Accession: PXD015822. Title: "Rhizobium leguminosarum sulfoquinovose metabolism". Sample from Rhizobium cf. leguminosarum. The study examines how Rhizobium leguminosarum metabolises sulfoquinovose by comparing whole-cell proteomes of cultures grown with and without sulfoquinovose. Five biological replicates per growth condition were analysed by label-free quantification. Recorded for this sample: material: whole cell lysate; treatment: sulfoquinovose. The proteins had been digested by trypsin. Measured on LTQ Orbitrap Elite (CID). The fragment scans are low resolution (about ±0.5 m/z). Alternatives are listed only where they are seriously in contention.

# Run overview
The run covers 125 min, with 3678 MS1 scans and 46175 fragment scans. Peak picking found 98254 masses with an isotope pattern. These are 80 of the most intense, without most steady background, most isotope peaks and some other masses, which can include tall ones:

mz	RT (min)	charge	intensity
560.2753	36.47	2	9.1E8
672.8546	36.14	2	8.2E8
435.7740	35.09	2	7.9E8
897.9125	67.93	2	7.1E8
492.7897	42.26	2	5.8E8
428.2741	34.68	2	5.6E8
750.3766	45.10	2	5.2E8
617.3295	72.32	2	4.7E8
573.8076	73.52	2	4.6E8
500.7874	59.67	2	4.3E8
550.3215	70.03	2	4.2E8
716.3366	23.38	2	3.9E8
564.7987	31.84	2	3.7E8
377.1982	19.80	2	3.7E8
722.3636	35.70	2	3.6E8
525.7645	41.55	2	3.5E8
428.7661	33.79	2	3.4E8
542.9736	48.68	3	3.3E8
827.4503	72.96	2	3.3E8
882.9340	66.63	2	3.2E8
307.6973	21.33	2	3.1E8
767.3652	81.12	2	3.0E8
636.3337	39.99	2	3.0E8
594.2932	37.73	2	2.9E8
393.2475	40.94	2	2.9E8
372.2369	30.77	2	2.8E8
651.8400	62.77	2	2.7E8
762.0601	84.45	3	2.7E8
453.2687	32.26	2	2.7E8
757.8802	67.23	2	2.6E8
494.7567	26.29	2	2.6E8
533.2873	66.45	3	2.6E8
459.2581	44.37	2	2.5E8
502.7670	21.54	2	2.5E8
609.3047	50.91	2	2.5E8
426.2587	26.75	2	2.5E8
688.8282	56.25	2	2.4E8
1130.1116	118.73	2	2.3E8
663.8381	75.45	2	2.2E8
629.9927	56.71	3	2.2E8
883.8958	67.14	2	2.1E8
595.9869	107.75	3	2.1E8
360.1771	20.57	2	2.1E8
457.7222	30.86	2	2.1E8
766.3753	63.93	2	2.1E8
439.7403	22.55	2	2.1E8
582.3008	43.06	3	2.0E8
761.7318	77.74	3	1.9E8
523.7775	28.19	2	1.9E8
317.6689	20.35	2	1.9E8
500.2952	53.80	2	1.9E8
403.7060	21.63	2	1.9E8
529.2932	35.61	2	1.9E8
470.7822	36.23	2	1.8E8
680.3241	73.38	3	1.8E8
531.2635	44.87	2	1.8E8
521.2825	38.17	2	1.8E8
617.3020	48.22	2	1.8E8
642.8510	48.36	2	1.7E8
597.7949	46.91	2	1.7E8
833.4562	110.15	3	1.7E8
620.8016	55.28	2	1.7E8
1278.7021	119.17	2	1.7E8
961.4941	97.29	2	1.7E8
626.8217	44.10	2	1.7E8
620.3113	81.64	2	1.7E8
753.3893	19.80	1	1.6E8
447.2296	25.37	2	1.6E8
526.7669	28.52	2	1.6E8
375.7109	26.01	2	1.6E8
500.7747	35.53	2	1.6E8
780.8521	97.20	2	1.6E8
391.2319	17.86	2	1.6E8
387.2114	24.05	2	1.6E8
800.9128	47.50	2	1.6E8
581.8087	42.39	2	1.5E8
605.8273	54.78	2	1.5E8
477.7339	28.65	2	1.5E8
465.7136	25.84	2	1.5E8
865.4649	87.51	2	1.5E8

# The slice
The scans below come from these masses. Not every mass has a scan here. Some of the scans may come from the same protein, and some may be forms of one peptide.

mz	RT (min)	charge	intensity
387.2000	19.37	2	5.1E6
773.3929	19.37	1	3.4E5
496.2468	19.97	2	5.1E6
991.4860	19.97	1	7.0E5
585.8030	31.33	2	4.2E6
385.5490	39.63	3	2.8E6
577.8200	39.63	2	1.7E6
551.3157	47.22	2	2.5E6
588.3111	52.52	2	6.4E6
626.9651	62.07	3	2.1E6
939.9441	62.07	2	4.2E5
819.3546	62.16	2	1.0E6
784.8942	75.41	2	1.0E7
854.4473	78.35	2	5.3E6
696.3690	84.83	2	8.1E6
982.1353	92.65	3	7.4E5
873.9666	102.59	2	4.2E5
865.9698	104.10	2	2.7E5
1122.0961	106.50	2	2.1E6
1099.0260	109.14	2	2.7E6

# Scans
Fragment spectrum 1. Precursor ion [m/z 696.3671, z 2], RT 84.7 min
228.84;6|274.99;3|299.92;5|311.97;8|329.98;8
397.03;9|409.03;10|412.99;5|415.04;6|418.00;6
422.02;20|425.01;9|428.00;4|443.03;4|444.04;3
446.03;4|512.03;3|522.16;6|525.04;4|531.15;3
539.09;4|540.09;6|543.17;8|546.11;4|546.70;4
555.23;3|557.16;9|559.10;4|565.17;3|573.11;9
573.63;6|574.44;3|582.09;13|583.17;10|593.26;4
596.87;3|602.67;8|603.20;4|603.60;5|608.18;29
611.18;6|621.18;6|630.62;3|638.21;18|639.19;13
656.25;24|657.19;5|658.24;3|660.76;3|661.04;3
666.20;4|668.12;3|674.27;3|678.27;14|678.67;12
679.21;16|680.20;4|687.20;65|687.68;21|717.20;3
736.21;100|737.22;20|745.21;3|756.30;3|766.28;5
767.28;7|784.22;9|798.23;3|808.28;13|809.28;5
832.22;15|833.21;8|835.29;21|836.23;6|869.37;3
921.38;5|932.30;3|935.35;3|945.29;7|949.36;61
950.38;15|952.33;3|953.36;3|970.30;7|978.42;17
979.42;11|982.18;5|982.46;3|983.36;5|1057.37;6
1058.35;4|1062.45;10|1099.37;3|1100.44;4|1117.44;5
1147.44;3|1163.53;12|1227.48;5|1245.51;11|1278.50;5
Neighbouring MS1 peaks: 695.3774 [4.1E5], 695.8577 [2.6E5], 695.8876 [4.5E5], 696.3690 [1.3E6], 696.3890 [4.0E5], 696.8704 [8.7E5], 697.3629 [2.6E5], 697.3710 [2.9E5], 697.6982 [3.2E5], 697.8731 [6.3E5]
Candidate sequences:
1) IDTINVGAWFQK: firm
From: Pyrophosphate--fructose 6-phosphate 1-phosphotransferase (pfp, A0A7Y2W6N2, Rhizobium laguerreae)
Assigned peaks: 274.99 y2; 311.97 b3-H2O; 329.98 b3; 415.04 a4; 422.02 y3; 425.01 b4-H2O; 539.09 b5-H2O; 540.09 b5-NH3; 557.16 b5; 582.09 y10²⁺; 608.18 y4; 638.21 b6-H2O; 656.25 b6; 657.19 b6 iso1; 679.21 y5; 680.20 y5 iso1; 687.20 prec-H2O²⁺; 736.21 y6; 737.22 y6 iso1; 756.30 a8; 766.28 b8-H2O; 767.28 b8-NH3; 784.22 b8; 835.29 y7; 836.23 y7 iso1; 932.30 y8-NH3; 949.36 y8; 950.38 y8 iso1; 952.33 b9-H2O; 953.36 b9-NH3; 970.30 b9; 1062.45 y9; 1099.37 b10-H2O; 1100.44 b10-NH3; 1117.44 b10; 1163.53 y10; 1227.48 b11-H2O; 1245.51 b11; 1278.50 y11

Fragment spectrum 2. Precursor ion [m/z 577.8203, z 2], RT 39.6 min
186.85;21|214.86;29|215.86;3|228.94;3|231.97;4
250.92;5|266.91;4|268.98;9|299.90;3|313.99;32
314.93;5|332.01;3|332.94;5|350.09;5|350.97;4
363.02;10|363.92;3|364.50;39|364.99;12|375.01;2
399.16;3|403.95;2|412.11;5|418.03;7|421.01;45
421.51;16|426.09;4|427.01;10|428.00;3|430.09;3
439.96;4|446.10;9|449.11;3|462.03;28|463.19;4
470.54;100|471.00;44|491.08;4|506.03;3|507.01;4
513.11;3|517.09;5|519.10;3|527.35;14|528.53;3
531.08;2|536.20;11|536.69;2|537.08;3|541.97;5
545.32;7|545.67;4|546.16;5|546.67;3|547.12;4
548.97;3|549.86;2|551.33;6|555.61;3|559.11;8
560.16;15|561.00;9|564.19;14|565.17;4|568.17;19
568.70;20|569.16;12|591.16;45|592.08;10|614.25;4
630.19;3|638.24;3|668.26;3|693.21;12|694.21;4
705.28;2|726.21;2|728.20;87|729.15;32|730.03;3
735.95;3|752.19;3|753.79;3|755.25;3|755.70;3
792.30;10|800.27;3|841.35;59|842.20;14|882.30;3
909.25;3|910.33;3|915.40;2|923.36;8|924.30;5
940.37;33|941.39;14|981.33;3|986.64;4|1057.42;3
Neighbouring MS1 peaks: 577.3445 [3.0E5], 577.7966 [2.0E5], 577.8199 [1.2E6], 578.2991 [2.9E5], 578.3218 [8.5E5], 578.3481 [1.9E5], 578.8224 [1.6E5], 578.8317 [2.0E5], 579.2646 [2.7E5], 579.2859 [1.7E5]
Candidate sequences:
1) TLVIHEVMGR: firm
From: Pyrophosphate--fructose 6-phosphate 1-phosphotransferase (pfp, A0A7Y2W6N2, Rhizobium laguerreae)
Assigned peaks: 186.85 a2; 214.86 b2; 231.97 y2; 313.99 b3; 363.02 y3; 363.92 y3 iso1; 364.50 y6²⁺; 399.16 a4; 421.01 y7²⁺; 427.01 b4; 428.00 b4 iso1; 462.03 y4; 463.19 y4 iso1; 470.54 y8²⁺; 527.35 y9²⁺; 536.20 a5; 564.19 b5; 565.17 b5 iso1; 568.70 prec-H2O²⁺; 591.16 y5; 592.08 y5 iso1; 693.21 b6; 694.21 b6 iso1; 728.20 y6; 729.15 y6 iso1; 792.30 b7; 841.35 y7; 842.20 y7 iso1; 940.37 y8; 941.39 y8 iso1

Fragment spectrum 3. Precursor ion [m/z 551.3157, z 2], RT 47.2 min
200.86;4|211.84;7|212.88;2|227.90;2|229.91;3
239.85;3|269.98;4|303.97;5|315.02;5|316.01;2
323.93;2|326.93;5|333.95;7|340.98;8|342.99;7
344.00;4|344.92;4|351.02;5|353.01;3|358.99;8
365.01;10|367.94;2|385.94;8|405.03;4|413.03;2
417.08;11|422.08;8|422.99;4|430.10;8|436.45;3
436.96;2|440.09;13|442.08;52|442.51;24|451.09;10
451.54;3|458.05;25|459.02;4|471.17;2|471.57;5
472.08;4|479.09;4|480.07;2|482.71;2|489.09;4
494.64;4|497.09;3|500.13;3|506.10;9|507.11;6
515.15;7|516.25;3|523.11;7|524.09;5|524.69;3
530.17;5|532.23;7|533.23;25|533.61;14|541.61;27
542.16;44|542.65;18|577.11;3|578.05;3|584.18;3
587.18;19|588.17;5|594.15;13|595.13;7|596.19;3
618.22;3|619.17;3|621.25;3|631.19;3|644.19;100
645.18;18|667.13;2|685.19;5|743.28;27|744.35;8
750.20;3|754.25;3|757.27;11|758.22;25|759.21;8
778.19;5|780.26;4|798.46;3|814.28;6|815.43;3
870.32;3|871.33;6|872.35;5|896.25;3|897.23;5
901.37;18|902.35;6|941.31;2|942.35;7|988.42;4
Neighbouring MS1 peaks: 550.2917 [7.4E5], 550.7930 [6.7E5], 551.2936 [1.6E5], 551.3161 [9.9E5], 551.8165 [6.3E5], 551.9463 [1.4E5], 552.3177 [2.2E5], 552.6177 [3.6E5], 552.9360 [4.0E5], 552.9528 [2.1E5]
Candidate sequences:
1) LSSAVGGLIER: firm
From: Pyrophosphate--fructose 6-phosphate 1-phosphotransferase (pfp, A0A7Y2W6N2, Rhizobium laguerreae)
Assigned peaks: 269.98 b3-H2O; 303.97 y2; 340.98 b4-H2O; 358.99 b4; 417.08 y3; 430.10 a5; 440.09 b5-H2O; 442.08 y9-H2O²⁺; 451.09 y9²⁺; 458.05 b5; 459.02 b5 iso1; 497.09 b6-H2O; 515.15 b6; 516.25 b6 iso1; 530.17 y4; 542.16 prec-H2O²⁺; 587.18 y5; 588.17 y5 iso1; 644.19 y6; 645.18 y6 iso1; 685.19 b8; 743.28 y7; 744.35 y7 iso1; 814.28 y8; 815.43 y8 iso1; 901.37 y9; 902.35 y9 iso1; 988.42 y10

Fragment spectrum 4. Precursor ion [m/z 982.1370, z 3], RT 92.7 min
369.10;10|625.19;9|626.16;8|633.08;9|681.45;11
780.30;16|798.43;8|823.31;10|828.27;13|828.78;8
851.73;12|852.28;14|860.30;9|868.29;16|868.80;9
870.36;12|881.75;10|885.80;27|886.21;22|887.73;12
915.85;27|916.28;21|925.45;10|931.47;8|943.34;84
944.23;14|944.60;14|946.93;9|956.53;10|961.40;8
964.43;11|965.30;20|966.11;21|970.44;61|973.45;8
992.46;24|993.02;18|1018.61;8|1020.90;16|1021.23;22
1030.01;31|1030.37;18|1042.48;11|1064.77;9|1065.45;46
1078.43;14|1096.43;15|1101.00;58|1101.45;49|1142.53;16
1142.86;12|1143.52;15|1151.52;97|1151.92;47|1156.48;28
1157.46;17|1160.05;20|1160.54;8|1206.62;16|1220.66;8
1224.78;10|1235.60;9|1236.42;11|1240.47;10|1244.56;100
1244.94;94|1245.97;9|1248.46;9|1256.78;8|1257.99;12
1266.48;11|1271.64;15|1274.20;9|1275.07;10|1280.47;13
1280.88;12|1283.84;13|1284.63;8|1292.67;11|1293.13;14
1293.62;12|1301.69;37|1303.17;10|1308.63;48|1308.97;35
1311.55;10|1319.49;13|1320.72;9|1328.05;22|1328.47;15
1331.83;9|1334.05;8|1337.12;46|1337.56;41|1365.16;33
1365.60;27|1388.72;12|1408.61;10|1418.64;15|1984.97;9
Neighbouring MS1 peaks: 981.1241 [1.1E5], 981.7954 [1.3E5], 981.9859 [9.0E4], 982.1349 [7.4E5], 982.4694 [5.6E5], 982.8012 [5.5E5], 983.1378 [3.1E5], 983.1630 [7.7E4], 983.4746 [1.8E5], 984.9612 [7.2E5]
Candidate sequences:
1) QSLGAWTAAEVGAHFFDNVGNEQTAAPR: firm
From: Pyrophosphate--fructose 6-phosphate 1-phosphotransferase (pfp, A0A7Y2W6N2, Rhizobium laguerreae)
Assigned peaks: 369.10 b4-NH3; 625.19 b6-H2O or y6-H2O; 828.27 b16-H2O²⁺; 852.28 y15²⁺; 868.29 b9-H2O or y8-H2O; 886.21 y8 or b9; 887.73 y16²⁺; 915.85 y17²⁺; 943.34 y9; 944.23 y9 iso1; 965.30 y18²⁺; 992.46 b19-H2O²⁺; 1020.90 b20-H2O²⁺ or y19-H2O²⁺; 1030.01 y19²⁺ or b20²⁺; 1042.48 y10; 1065.45 y20²⁺; 1096.43 b11-H2O; 1101.00 y21²⁺; 1142.53 b22-H2O²⁺ or y22-H2O²⁺; 1151.52 y22²⁺ or b22²⁺; 1156.48 y11; 1157.46 y11 iso1; 1206.62 b23-H2O²⁺; 1244.56 y23²⁺; 1266.48 b24²⁺; 1271.64 y12 or y24-NH3²⁺; 1280.47 y24²⁺; 1292.67 b25-H2O²⁺; 1301.69 b25²⁺; 1308.63 y25²⁺; 1328.05 b26-H2O²⁺; 1337.12 b26²⁺; 1365.16 y26²⁺; 1408.61 y27²⁺; 1418.64 y13

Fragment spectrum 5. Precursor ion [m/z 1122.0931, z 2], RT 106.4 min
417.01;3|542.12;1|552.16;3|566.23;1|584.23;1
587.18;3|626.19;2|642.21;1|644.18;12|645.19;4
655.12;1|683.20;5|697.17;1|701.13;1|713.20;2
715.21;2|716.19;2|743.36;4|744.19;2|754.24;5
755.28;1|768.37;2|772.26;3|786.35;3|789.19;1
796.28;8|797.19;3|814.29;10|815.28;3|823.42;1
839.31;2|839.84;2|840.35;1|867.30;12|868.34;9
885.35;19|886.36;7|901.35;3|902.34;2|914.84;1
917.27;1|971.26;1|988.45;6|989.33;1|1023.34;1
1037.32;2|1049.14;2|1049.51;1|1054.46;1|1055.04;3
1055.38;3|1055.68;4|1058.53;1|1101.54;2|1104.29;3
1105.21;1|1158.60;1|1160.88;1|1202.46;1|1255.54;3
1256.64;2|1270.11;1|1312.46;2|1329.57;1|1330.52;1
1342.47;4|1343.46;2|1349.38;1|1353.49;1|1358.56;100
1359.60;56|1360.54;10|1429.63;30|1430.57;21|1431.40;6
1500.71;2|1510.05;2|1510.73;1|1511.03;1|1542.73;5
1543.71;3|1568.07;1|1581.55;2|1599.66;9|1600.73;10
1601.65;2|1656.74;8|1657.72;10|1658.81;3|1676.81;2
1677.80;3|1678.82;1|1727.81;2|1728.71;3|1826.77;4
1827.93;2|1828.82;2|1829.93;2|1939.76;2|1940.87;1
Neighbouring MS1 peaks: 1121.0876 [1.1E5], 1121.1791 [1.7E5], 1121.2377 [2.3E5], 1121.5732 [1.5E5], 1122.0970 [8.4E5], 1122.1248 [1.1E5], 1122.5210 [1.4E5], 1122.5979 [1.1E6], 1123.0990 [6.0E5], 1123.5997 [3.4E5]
Compared with scan 3, the neutral mass is about 1141.55 Da heavier. The peaks in common include scan 3's y3, y7, y9 and y10. Moved by the same mass: that scan's b4 to 1500.71 (b16 here), b8 to 1826.77 (b20 here).
Candidate sequences:
1) VAMLTAGGLAPC(cam)LSSAVGGLIER: firm
From: Pyrophosphate--fructose 6-phosphate 1-phosphotransferase (pfp, A0A7Y2W6N2, Rhizobium laguerreae)
Assigned peaks: 417.01 y3; 644.18 b7 or y6; 683.20 b8-H2O; 743.36 y7; 744.19 y7 iso1; 786.35 a9; 814.29 b9 or y8; 867.30 b10-H2O; 868.34 b10-H2O iso1; 885.35 b10; 886.36 b10 iso1; 901.35 y9; 902.34 y9 iso1; 988.45 y10; 989.33 y10 iso1; 1255.54 b13; 1256.64 b13 iso1; 1342.47 b14; 1343.46 b14 iso1; 1358.56 y13; 1359.60 y13 iso1; 1429.63 y14 or b15; 1500.71 b16; 1542.73 y15; 1543.71 y15 iso1; 1599.66 b17 or y16; 1656.74 y17 or b18; 1826.77 b20; 1827.93 b20 iso1; 1939.76 b21; 1940.87 b21 iso1

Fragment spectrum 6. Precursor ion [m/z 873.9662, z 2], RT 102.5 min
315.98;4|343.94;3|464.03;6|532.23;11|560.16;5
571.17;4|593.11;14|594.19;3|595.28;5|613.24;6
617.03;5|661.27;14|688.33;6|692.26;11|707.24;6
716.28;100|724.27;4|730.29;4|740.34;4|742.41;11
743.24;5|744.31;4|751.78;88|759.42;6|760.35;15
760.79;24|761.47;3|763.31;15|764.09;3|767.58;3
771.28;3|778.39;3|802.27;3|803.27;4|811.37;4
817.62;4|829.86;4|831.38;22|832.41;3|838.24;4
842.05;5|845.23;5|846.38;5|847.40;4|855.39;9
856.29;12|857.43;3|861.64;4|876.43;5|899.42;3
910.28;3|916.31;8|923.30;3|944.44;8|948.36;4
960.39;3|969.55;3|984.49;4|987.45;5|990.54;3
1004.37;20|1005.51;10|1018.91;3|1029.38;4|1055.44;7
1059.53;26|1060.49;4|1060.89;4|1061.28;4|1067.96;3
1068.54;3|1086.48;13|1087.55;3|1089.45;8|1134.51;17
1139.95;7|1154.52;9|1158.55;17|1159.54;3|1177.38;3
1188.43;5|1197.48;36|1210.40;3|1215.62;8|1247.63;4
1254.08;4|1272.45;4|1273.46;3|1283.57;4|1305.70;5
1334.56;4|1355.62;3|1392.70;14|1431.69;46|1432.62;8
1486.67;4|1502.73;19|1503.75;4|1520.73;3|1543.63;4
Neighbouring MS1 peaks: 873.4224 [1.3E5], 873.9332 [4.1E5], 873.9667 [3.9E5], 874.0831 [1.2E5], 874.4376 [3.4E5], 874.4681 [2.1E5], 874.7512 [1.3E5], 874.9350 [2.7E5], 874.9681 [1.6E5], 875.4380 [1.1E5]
Candidate sequences:
1) LIQSM(ox)VDLAVESALNK: firm
From: Pyrophosphate--fructose 6-phosphate 1-phosphotransferase (pfp, A0A7Y2W6N2, Rhizobium laguerreae)
Assigned peaks: 532.23 y5; 661.27 y6; 688.33 b6; 742.41 y7-H2O; 751.78 y14-H2O²⁺; 760.35 y7; 760.79 y14²⁺; 803.27 b7; 831.38 y8; 832.41 y8 iso1; 899.42 b8-NH3; 916.31 b8; 944.44 y9; 987.45 b9; 1059.53 y10; 1060.49 y10 iso1; 1068.54 b10-H2O; 1086.48 b10; 1087.55 b10 iso1; 1158.55 y11; 1159.54 y11 iso1; 1197.48 b11-H2O; 1215.62 b11; 1305.70 y12; 1355.62 b13-H2O; 1392.70 y13; 1486.67 b14; 1502.73 y14-H2O; 1520.73 y14

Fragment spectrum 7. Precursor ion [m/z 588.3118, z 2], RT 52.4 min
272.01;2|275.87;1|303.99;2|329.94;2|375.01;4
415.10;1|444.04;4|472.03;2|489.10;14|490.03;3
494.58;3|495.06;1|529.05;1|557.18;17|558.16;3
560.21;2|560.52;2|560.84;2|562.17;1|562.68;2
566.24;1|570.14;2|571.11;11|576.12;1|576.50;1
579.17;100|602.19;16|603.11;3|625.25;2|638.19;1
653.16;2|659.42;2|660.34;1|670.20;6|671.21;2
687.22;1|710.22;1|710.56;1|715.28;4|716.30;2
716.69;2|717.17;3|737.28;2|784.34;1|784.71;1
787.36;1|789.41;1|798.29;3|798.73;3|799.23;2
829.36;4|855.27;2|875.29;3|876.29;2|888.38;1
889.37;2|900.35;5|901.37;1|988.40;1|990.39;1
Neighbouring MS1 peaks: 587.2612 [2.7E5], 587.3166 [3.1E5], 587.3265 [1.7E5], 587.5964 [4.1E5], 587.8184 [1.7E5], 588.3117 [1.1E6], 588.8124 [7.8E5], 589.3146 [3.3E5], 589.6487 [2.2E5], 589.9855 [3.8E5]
Candidate sequences:
1) QFANLLNAER: firm
From: Pyrophosphate--fructose 6-phosphate 1-phosphotransferase (pfp, A0A7Y2W6N2, Rhizobium laguerreae)
Assigned peaks: 303.99 y2; 375.01 y3; 444.04 b4-NH3; 489.10 y4; 490.03 y4 iso1; 557.18 b5-NH3; 558.16 b5-NH3 iso1; 579.17 prec-H2O²⁺; 602.19 y5; 603.11 y5 iso1; 670.20 b6-NH3; 671.21 b6-NH3 iso1; 715.28 y6; 716.30 y6 iso1; 829.36 y7; 900.35 y8; 901.37 y8 iso1

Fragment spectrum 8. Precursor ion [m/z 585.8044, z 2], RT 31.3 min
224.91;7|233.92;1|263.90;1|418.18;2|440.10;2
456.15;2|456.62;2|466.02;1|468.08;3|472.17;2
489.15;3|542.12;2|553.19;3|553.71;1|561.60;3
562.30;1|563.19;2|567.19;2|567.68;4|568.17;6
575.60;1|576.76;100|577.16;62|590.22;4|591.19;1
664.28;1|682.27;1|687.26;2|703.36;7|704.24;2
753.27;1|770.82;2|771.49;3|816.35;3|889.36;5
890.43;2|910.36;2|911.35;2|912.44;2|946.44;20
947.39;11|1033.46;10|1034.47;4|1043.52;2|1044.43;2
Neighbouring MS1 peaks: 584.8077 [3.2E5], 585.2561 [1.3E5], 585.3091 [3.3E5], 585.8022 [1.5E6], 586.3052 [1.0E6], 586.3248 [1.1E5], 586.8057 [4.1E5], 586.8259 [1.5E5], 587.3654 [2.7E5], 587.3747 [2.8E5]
Candidate sequences:
1) HSGWLTAATAR: firm
From: Pyrophosphate--fructose 6-phosphate 1-phosphotransferase (pfp, A0A7Y2W6N2, Rhizobium laguerreae)
Assigned peaks: 224.91 b2; 418.18 y4; 440.10 a4; 468.08 b4; 489.15 y5; 553.19 a5; 563.19 b5-H2O; 576.76 prec-H2O²⁺; 590.22 y6; 591.19 y6 iso1; 682.27 b6; 703.36 y7; 704.24 y7 iso1; 753.27 b7; 889.36 y8; 890.43 y8 iso1; 946.44 y9; 947.39 y9 iso1; 1033.46 y10; 1034.47 y10 iso1

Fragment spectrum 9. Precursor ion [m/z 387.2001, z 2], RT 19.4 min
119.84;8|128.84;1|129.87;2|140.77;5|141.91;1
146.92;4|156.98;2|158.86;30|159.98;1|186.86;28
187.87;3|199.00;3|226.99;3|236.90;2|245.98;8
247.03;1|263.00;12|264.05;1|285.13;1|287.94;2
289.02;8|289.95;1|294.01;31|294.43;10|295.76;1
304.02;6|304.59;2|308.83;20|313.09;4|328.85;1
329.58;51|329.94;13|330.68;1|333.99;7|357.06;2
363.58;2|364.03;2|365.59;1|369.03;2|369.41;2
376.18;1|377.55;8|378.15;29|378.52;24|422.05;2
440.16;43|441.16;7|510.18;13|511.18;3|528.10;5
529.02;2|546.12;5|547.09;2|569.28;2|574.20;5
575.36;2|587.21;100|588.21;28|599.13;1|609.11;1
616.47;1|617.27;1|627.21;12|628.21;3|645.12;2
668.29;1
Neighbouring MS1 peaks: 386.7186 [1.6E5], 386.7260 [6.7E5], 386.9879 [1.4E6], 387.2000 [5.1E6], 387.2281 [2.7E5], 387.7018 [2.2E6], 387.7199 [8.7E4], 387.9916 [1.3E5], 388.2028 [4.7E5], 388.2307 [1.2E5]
Candidate sequences:
1) DAFGHVK: good
From: Pyrophosphate--fructose 6-phosphate 1-phosphotransferase (pfp, A0A7Y2W6N2, Rhizobium laguerreae)
Assigned peaks: 119.84 immonium F; 146.92 y1; 158.86 a2; 186.86 b2; 245.98 y2; 294.01 y5²⁺; 329.58 y6²⁺; 333.99 b3; 378.15 prec-H2O²⁺; 440.16 y4; 441.16 y4 iso1; 510.18 b5-H2O; 511.18 b5-H2O iso1; 528.10 b5; 529.02 b5 iso1; 587.21 y5; 588.21 y5 iso1; 627.21 b6; 628.21 b6 iso1

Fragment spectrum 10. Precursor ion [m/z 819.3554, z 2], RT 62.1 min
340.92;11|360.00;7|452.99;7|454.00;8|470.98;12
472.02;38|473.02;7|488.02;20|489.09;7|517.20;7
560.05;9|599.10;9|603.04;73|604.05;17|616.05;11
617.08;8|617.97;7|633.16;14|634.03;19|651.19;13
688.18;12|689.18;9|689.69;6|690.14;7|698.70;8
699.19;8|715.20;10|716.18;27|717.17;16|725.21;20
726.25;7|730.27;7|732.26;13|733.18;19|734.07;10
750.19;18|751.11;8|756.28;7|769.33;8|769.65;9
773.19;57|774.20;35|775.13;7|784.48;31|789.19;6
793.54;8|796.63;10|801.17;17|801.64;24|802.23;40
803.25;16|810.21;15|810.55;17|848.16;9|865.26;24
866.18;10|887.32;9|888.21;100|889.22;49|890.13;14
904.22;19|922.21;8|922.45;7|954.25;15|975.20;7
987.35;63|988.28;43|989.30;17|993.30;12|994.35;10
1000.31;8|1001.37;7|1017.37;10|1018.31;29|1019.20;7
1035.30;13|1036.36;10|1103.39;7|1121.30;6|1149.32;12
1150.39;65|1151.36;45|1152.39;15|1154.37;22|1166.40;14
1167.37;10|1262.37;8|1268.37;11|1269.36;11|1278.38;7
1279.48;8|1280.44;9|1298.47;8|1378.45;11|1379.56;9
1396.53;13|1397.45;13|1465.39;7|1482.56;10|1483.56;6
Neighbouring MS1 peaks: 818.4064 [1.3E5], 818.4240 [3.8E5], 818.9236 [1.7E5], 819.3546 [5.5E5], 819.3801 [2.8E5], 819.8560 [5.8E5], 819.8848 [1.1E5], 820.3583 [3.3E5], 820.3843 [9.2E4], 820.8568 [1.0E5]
Candidate sequences:
1) TSGNQYVDGLMMNAH: firm
From: Pyrophosphate--fructose 6-phosphate 1-phosphotransferase (pfp, A0A7Y2W6N2, Rhizobium laguerreae)
Assigned peaks: 340.92 y3; 360.00 b4; 454.00 y4-H2O; 470.98 b5-NH3; 472.02 y4; 473.02 y4 iso1; 488.02 b5; 489.09 b5 iso1; 603.04 y5; 604.05 y5 iso1; 633.16 b6-H2O; 634.03 b6-NH3; 651.19 b6; 699.19 y6-NH3; 716.18 y6; 717.17 y6 iso1; 725.21 y13²⁺; 732.26 b7-H2O; 733.18 b7-NH3; 734.07 b7-NH3 iso1; 750.19 b7; 751.11 b7 iso1; 756.28 y7-NH3; 773.19 y7; 774.20 y7 iso1; 810.21 prec-H2O²⁺; 848.16 b8-NH3; 865.26 b8; 866.18 b8 iso1; 888.21 y8; 889.22 y8 iso1; 904.22 b9-H2O; 922.21 b9; 987.35 y9; 988.28 y9 iso1; 1017.37 b10-H2O; 1018.31 b10-NH3; 1019.20 b10-NH3 iso1; 1035.30 b10; 1036.36 b10 iso1; 1149.32 b11-NH3; 1150.39 y10; 1151.36 y10 iso1; 1166.40 b11; 1167.37 b11 iso1; 1278.38 y11; 1279.48 b12-H2O; 1280.44 b12-NH3; 1465.39 b14-NH3; 1482.56 b14; 1483.56 b14 iso1

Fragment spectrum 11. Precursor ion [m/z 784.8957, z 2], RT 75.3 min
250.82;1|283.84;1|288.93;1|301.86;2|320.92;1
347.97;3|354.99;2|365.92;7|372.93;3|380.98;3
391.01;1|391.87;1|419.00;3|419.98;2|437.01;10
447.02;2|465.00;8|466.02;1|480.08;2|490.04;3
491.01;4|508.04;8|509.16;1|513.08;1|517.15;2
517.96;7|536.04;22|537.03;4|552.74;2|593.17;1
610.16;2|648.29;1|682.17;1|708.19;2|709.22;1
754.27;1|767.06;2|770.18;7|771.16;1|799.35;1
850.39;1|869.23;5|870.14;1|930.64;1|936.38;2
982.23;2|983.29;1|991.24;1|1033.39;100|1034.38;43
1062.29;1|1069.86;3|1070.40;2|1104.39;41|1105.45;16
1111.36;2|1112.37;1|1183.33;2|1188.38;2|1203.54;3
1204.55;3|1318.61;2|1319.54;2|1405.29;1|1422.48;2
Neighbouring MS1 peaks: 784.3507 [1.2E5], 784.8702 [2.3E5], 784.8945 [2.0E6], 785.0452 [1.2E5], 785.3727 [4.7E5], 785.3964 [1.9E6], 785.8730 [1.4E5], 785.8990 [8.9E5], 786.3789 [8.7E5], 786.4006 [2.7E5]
Candidate sequences:
1) YSDVAPDLDIVAYK: firm
From: a variant or close relative of Pyrophosphate--fructose 6-phosphate 1-phosphotransferase (pfp, A0A7Y2W6N2, Rhizobium laguerreae)
Assigned peaks: 347.97 b3-H2O; 365.92 b3; 380.98 y3; 437.01 a4; 465.00 b4; 466.02 b4 iso1; 508.04 a5; 517.96 b5-H2O; 536.04 b5; 537.03 b5 iso1; 1033.39 y9; 1034.38 y9 iso1; 1104.39 y10; 1105.45 y10 iso1; 1188.38 b11; 1203.54 y11; 1204.55 y11 iso1

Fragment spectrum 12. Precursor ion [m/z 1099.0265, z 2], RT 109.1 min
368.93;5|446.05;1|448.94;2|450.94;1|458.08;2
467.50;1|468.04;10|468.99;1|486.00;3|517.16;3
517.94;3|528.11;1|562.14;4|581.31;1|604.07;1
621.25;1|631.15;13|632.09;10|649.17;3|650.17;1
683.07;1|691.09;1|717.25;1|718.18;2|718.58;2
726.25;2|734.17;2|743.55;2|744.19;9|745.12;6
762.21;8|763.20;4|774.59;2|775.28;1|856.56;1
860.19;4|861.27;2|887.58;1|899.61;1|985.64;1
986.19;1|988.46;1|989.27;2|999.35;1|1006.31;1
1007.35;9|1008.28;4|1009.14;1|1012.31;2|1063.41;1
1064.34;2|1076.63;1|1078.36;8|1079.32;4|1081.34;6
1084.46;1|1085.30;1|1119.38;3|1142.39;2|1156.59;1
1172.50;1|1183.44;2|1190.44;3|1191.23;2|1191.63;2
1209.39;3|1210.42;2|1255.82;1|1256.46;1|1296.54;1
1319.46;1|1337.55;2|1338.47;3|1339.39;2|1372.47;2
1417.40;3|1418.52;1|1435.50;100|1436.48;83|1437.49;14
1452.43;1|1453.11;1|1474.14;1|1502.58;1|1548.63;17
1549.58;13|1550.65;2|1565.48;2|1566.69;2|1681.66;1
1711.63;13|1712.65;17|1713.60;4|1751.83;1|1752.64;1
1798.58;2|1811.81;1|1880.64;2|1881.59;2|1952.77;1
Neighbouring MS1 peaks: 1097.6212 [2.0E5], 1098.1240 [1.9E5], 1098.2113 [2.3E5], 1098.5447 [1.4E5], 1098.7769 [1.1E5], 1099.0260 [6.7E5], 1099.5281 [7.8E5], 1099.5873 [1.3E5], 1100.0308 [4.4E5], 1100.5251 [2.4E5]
Candidate sequences:
1) SIDAVYLPEMAFDLDAEAAR: firm
From: Pyrophosphate--fructose 6-phosphate 1-phosphotransferase (pfp, A0A7Y2W6N2, Rhizobium laguerreae)
Assigned peaks: 368.93 b4-H2O; 468.04 b5-H2O; 468.99 b5-H2O iso1; 486.00 b5; 517.16 y5; 631.15 b6-H2O; 649.17 b6; 650.17 b6 iso1; 734.17 a7; 744.19 b7-H2O; 762.21 b7; 763.20 b7 iso1; 860.19 y8; 861.27 y8 iso1; 989.27 y9-H2O; 1007.35 y9; 1008.28 y9 iso1; 1078.36 y10; 1079.32 y10 iso1; 1119.38 b10; 1190.44 b11; 1209.39 y11; 1210.42 y11 iso1; 1337.55 b12; 1338.47 y12; 1339.39 y12 iso1; 1417.40 y13-H2O; 1435.50 y13; 1436.48 y13 iso1; 1548.63 y14; 1549.58 y14 iso1; 1565.48 b14; 1711.63 y15; 1712.65 y15 iso1

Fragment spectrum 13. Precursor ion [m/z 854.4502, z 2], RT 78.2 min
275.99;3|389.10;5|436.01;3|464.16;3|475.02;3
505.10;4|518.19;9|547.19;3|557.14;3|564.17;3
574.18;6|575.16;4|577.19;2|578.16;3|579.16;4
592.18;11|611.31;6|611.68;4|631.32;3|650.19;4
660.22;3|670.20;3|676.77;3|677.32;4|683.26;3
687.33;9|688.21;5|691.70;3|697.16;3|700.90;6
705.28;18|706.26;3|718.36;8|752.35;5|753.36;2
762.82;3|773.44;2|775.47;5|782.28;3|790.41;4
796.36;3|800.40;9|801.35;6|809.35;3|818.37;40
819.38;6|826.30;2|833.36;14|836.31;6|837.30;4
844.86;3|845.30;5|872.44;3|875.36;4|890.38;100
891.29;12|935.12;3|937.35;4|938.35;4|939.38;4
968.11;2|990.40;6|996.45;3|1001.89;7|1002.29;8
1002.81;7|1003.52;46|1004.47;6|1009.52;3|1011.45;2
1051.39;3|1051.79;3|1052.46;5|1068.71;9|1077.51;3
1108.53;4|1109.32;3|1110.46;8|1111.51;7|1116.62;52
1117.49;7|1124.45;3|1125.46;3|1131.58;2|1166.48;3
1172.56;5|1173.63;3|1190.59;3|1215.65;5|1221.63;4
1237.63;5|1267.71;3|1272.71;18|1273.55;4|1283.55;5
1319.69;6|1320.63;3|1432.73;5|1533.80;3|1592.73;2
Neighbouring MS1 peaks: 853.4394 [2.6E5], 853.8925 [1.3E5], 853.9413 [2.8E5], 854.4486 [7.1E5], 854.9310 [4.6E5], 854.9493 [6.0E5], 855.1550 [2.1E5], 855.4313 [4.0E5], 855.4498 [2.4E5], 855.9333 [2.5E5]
Candidate sequences:
1) SGYQGVLIGDSIEITR: speculative
2) SGYQGVLLGDSIEITR: speculative
3) SGYQGVLIGDSLEITR: speculative
From: a variant or close relative of Pyrophosphate--fructose 6-phosphate 1-phosphotransferase (pfp, A0A7Y2W6N2, Rhizobium laguerreae)
Assigned peaks, taking the likeliest candidate: 389.10 y3; 518.19 y4; 564.17 a6; 574.18 b6-H2O; 592.18 b6; 631.32 y5; 677.32 a7; 687.33 b7-H2O; 705.28 b7; 706.26 b7 iso1; 718.36 y6; 790.41 a8; 800.40 b8-H2O; 818.37 b8; 819.38 b8 iso1; 833.36 y7; 872.44 y8-H2O; 875.36 b9; 890.38 y8; 891.29 y8 iso1; 990.40 b10; 1003.52 y9; 1004.47 y9 iso1; 1077.51 b11; 1116.62 y10; 1117.49 y10 iso1; 1172.56 b12-H2O; 1190.59 b12; 1215.65 y11; 1272.71 y12; 1273.55 y12 iso1; 1319.69 b13; 1320.63 b13 iso1; 1432.73 b14; 1533.80 b15

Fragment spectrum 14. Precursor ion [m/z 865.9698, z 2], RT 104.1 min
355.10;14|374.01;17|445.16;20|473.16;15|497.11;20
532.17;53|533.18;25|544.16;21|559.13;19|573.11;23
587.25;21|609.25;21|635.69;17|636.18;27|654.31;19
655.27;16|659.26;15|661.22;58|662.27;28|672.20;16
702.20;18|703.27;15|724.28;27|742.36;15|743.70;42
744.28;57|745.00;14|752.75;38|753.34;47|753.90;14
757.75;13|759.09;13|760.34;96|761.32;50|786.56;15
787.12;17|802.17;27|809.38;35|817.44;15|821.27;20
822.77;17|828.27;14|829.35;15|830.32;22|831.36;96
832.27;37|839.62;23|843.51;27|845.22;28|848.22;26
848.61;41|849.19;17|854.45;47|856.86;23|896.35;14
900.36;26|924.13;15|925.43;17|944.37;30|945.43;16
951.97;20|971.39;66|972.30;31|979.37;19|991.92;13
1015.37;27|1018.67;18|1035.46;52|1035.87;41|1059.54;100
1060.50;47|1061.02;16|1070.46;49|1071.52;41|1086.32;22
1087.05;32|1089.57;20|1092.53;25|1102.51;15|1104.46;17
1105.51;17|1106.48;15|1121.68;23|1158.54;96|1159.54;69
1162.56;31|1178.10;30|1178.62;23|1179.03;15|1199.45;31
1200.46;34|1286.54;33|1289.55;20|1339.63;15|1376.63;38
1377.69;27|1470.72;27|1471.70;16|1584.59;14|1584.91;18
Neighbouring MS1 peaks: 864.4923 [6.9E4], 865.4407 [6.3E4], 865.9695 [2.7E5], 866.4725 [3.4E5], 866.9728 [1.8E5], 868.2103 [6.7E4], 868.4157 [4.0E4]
Compared with scan 6, the neutral mass is about 15.99 Da lighter. The peaks in common include scan 6's y5, y6, y7, y8, y9, y10 and y11. Moved by the same mass: scan 6's b6 to 672.20, b8 to 900.36, b9 to 971.39, b10 to 1070.46, b11 to 1199.45.
Candidate sequences:
1) LIQSMVDLAVESALNK: firm
From: Pyrophosphate--fructose 6-phosphate 1-phosphotransferase (pfp, A0A7Y2W6N2, Rhizobium laguerreae)
Assigned peaks: 355.10 b3; 374.01 y3; 445.16 y4; 532.17 y5; 533.18 y5 iso1; 573.11 b5; 654.31 b6-H2O; 661.22 y6; 662.27 y6 iso1; 672.20 b6; 742.36 y7-H2O; 752.75 y14²⁺; 760.34 y7; 761.32 y7 iso1; 809.38 y15²⁺; 831.36 y8; 832.27 y8 iso1; 856.86 prec-H2O²⁺; 900.36 b8; 944.37 y9; 945.43 y9 iso1; 971.39 b9; 972.30 b9 iso1; 1059.54 y10; 1060.50 y10 iso1; 1070.46 b10; 1071.52 b10 iso1; 1158.54 y11; 1159.54 y11 iso1; 1199.45 b11; 1286.54 b12; 1289.55 y12; 1339.63 b13-H2O; 1376.63 y13; 1377.69 y13 iso1; 1470.72 b14; 1471.70 b14 iso1

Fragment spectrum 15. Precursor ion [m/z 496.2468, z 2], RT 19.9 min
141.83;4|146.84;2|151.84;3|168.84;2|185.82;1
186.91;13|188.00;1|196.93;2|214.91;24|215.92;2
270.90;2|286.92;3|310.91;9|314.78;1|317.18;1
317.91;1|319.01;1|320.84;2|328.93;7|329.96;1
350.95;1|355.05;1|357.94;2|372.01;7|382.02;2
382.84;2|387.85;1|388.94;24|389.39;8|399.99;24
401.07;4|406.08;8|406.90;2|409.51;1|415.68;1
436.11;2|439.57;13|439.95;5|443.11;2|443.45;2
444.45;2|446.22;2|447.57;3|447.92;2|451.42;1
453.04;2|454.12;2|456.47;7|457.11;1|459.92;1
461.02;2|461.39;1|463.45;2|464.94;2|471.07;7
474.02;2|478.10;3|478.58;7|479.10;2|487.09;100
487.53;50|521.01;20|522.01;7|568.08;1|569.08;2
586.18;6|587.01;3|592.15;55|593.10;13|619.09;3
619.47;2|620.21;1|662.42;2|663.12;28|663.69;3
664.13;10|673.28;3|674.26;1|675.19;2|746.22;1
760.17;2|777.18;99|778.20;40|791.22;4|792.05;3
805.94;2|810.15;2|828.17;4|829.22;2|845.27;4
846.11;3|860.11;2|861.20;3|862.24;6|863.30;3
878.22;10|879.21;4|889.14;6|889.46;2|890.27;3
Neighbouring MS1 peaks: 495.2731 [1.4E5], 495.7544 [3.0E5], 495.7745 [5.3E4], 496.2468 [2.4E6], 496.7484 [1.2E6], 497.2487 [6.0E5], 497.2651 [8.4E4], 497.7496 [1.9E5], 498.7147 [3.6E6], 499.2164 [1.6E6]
Candidate sequences:
1) LTNAADC(cam)VK: firm
From: Pyrophosphate--fructose 6-phosphate 1-phosphotransferase (pfp, A0A7Y2W6N2, Rhizobium laguerreae)
Assigned peaks: 146.84 y1; 186.91 a2; 196.93 b2-H2O; 214.91 b2; 310.91 b3-H2O; 328.93 b3; 372.01 a4; 382.02 b4-H2O; 389.39 y7²⁺; 399.99 b4; 401.07 b4 iso1; 406.08 y3; 406.90 y3 iso1; 439.57 y8²⁺; 454.12 b5-NH3; 471.07 b5; 487.09 prec-H2O²⁺; 521.01 y4; 522.01 y4 iso1; 569.08 b6-NH3; 586.18 b6; 587.01 b6 iso1; 592.15 y5; 593.10 y5 iso1; 663.12 y6; 760.17 y7-NH3; 777.18 y7; 778.20 y7 iso1; 828.17 b8-NH3; 829.22 b8-NH3 iso1; 845.27 b8; 846.11 b8 iso1; 861.20 y8-NH3; 878.22 y8; 879.21 y8 iso1

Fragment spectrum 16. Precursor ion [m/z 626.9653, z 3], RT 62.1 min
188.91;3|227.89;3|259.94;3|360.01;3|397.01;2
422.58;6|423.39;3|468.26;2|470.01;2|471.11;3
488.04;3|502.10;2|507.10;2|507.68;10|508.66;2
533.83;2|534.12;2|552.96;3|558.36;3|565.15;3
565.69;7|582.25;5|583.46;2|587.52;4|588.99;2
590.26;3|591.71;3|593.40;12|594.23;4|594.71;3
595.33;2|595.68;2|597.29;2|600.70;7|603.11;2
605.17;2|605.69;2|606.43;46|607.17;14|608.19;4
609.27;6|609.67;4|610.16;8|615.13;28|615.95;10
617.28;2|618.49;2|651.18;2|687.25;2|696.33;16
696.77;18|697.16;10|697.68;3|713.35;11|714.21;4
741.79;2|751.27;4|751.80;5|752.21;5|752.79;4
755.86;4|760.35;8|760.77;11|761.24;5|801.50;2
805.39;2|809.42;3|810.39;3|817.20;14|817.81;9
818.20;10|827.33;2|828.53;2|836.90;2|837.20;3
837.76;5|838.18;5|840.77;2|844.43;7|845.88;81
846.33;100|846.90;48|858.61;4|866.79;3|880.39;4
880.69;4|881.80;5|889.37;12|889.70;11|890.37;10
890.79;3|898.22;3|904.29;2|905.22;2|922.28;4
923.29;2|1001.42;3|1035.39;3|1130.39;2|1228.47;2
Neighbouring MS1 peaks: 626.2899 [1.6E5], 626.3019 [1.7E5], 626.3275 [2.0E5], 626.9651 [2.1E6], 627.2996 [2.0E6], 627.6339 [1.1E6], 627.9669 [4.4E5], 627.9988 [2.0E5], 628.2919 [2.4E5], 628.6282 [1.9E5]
Relative to scan 10, this peptide measures about 241.18 Da heavier. The peaks in common include that scan's b4, b9 and b10. Moved by the same mass: scan 10's y3 to 582.25 (y5 here), y4 to 713.35 (y6 here), y5 to 844.43 (y7 here), y9 to 1228.47 (y11 here).
Candidate sequences:
1) TSGNQYVDGLMMNAHLK: firm
From: Pyrophosphate--fructose 6-phosphate 1-phosphotransferase (pfp, A0A7Y2W6N2, Rhizobium laguerreae)
Assigned peaks: 360.01 b4; 468.26 y4; 507.68 y9²⁺ or y13³⁺; 582.25 y5; 593.40 y16³⁺; 615.13 y11²⁺; 696.77 y12²⁺; 713.35 y6; 714.21 y6 iso1; 760.77 y13²⁺; 817.20 y14²⁺; 844.43 y7; 846.33 y15²⁺; 889.37 y16²⁺; 922.28 b9; 923.29 b9 iso1; 1035.39 b10; 1228.47 y11

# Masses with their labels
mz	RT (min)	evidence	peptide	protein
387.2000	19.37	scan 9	DAFGHVK	pfp
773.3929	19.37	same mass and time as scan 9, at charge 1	DAFGHVK	pfp
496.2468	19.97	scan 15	LTNAADC(cam)VK	pfp
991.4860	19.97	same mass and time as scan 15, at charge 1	LTNAADC(cam)VK	pfp
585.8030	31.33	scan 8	HSGWLTAATAR	pfp
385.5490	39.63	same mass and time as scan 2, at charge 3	TLVIHEVMGR	pfp
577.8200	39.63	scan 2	TLVIHEVMGR	pfp
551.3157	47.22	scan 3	LSSAVGGLIER	pfp
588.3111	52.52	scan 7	QFANLLNAER	pfp
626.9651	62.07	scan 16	TSGNQYVDGLMMNAHLK	pfp
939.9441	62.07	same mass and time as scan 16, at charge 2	TSGNQYVDGLMMNAHLK	pfp
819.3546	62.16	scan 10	TSGNQYVDGLMMNAH	pfp
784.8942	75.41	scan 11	YSDVAPDLDIVAYK	a variant or close relative of pfp
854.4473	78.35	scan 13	SGYQGVLIGDSIEITR (I or L uncertain)	a variant or close relative of pfp
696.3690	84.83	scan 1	IDTINVGAWFQK	pfp
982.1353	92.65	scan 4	QSLGAWTAAEVGAHFFDNVGNEQTAAPR	pfp
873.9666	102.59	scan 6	LIQSM(ox)VDLAVESALNK	pfp
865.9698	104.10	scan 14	LIQSMVDLAVESALNK	pfp
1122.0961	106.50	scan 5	VAMLTAGGLAPC(cam)LSSAVGGLIER	pfp
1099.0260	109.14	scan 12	SIDAVYLPEMAFDLDAEAAR	pfp

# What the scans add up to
- Scans 1, 2, 3, 4, 5, 6, 7, 8, 9, 10, 11, 12, 13, 14, 15 and 16: 15 peptides of Pyrophosphate--fructose 6-phosphate 1-phosphotransferase (pfp, A0A7Y2W6N2, Rhizobium laguerreae) or of its close relatives.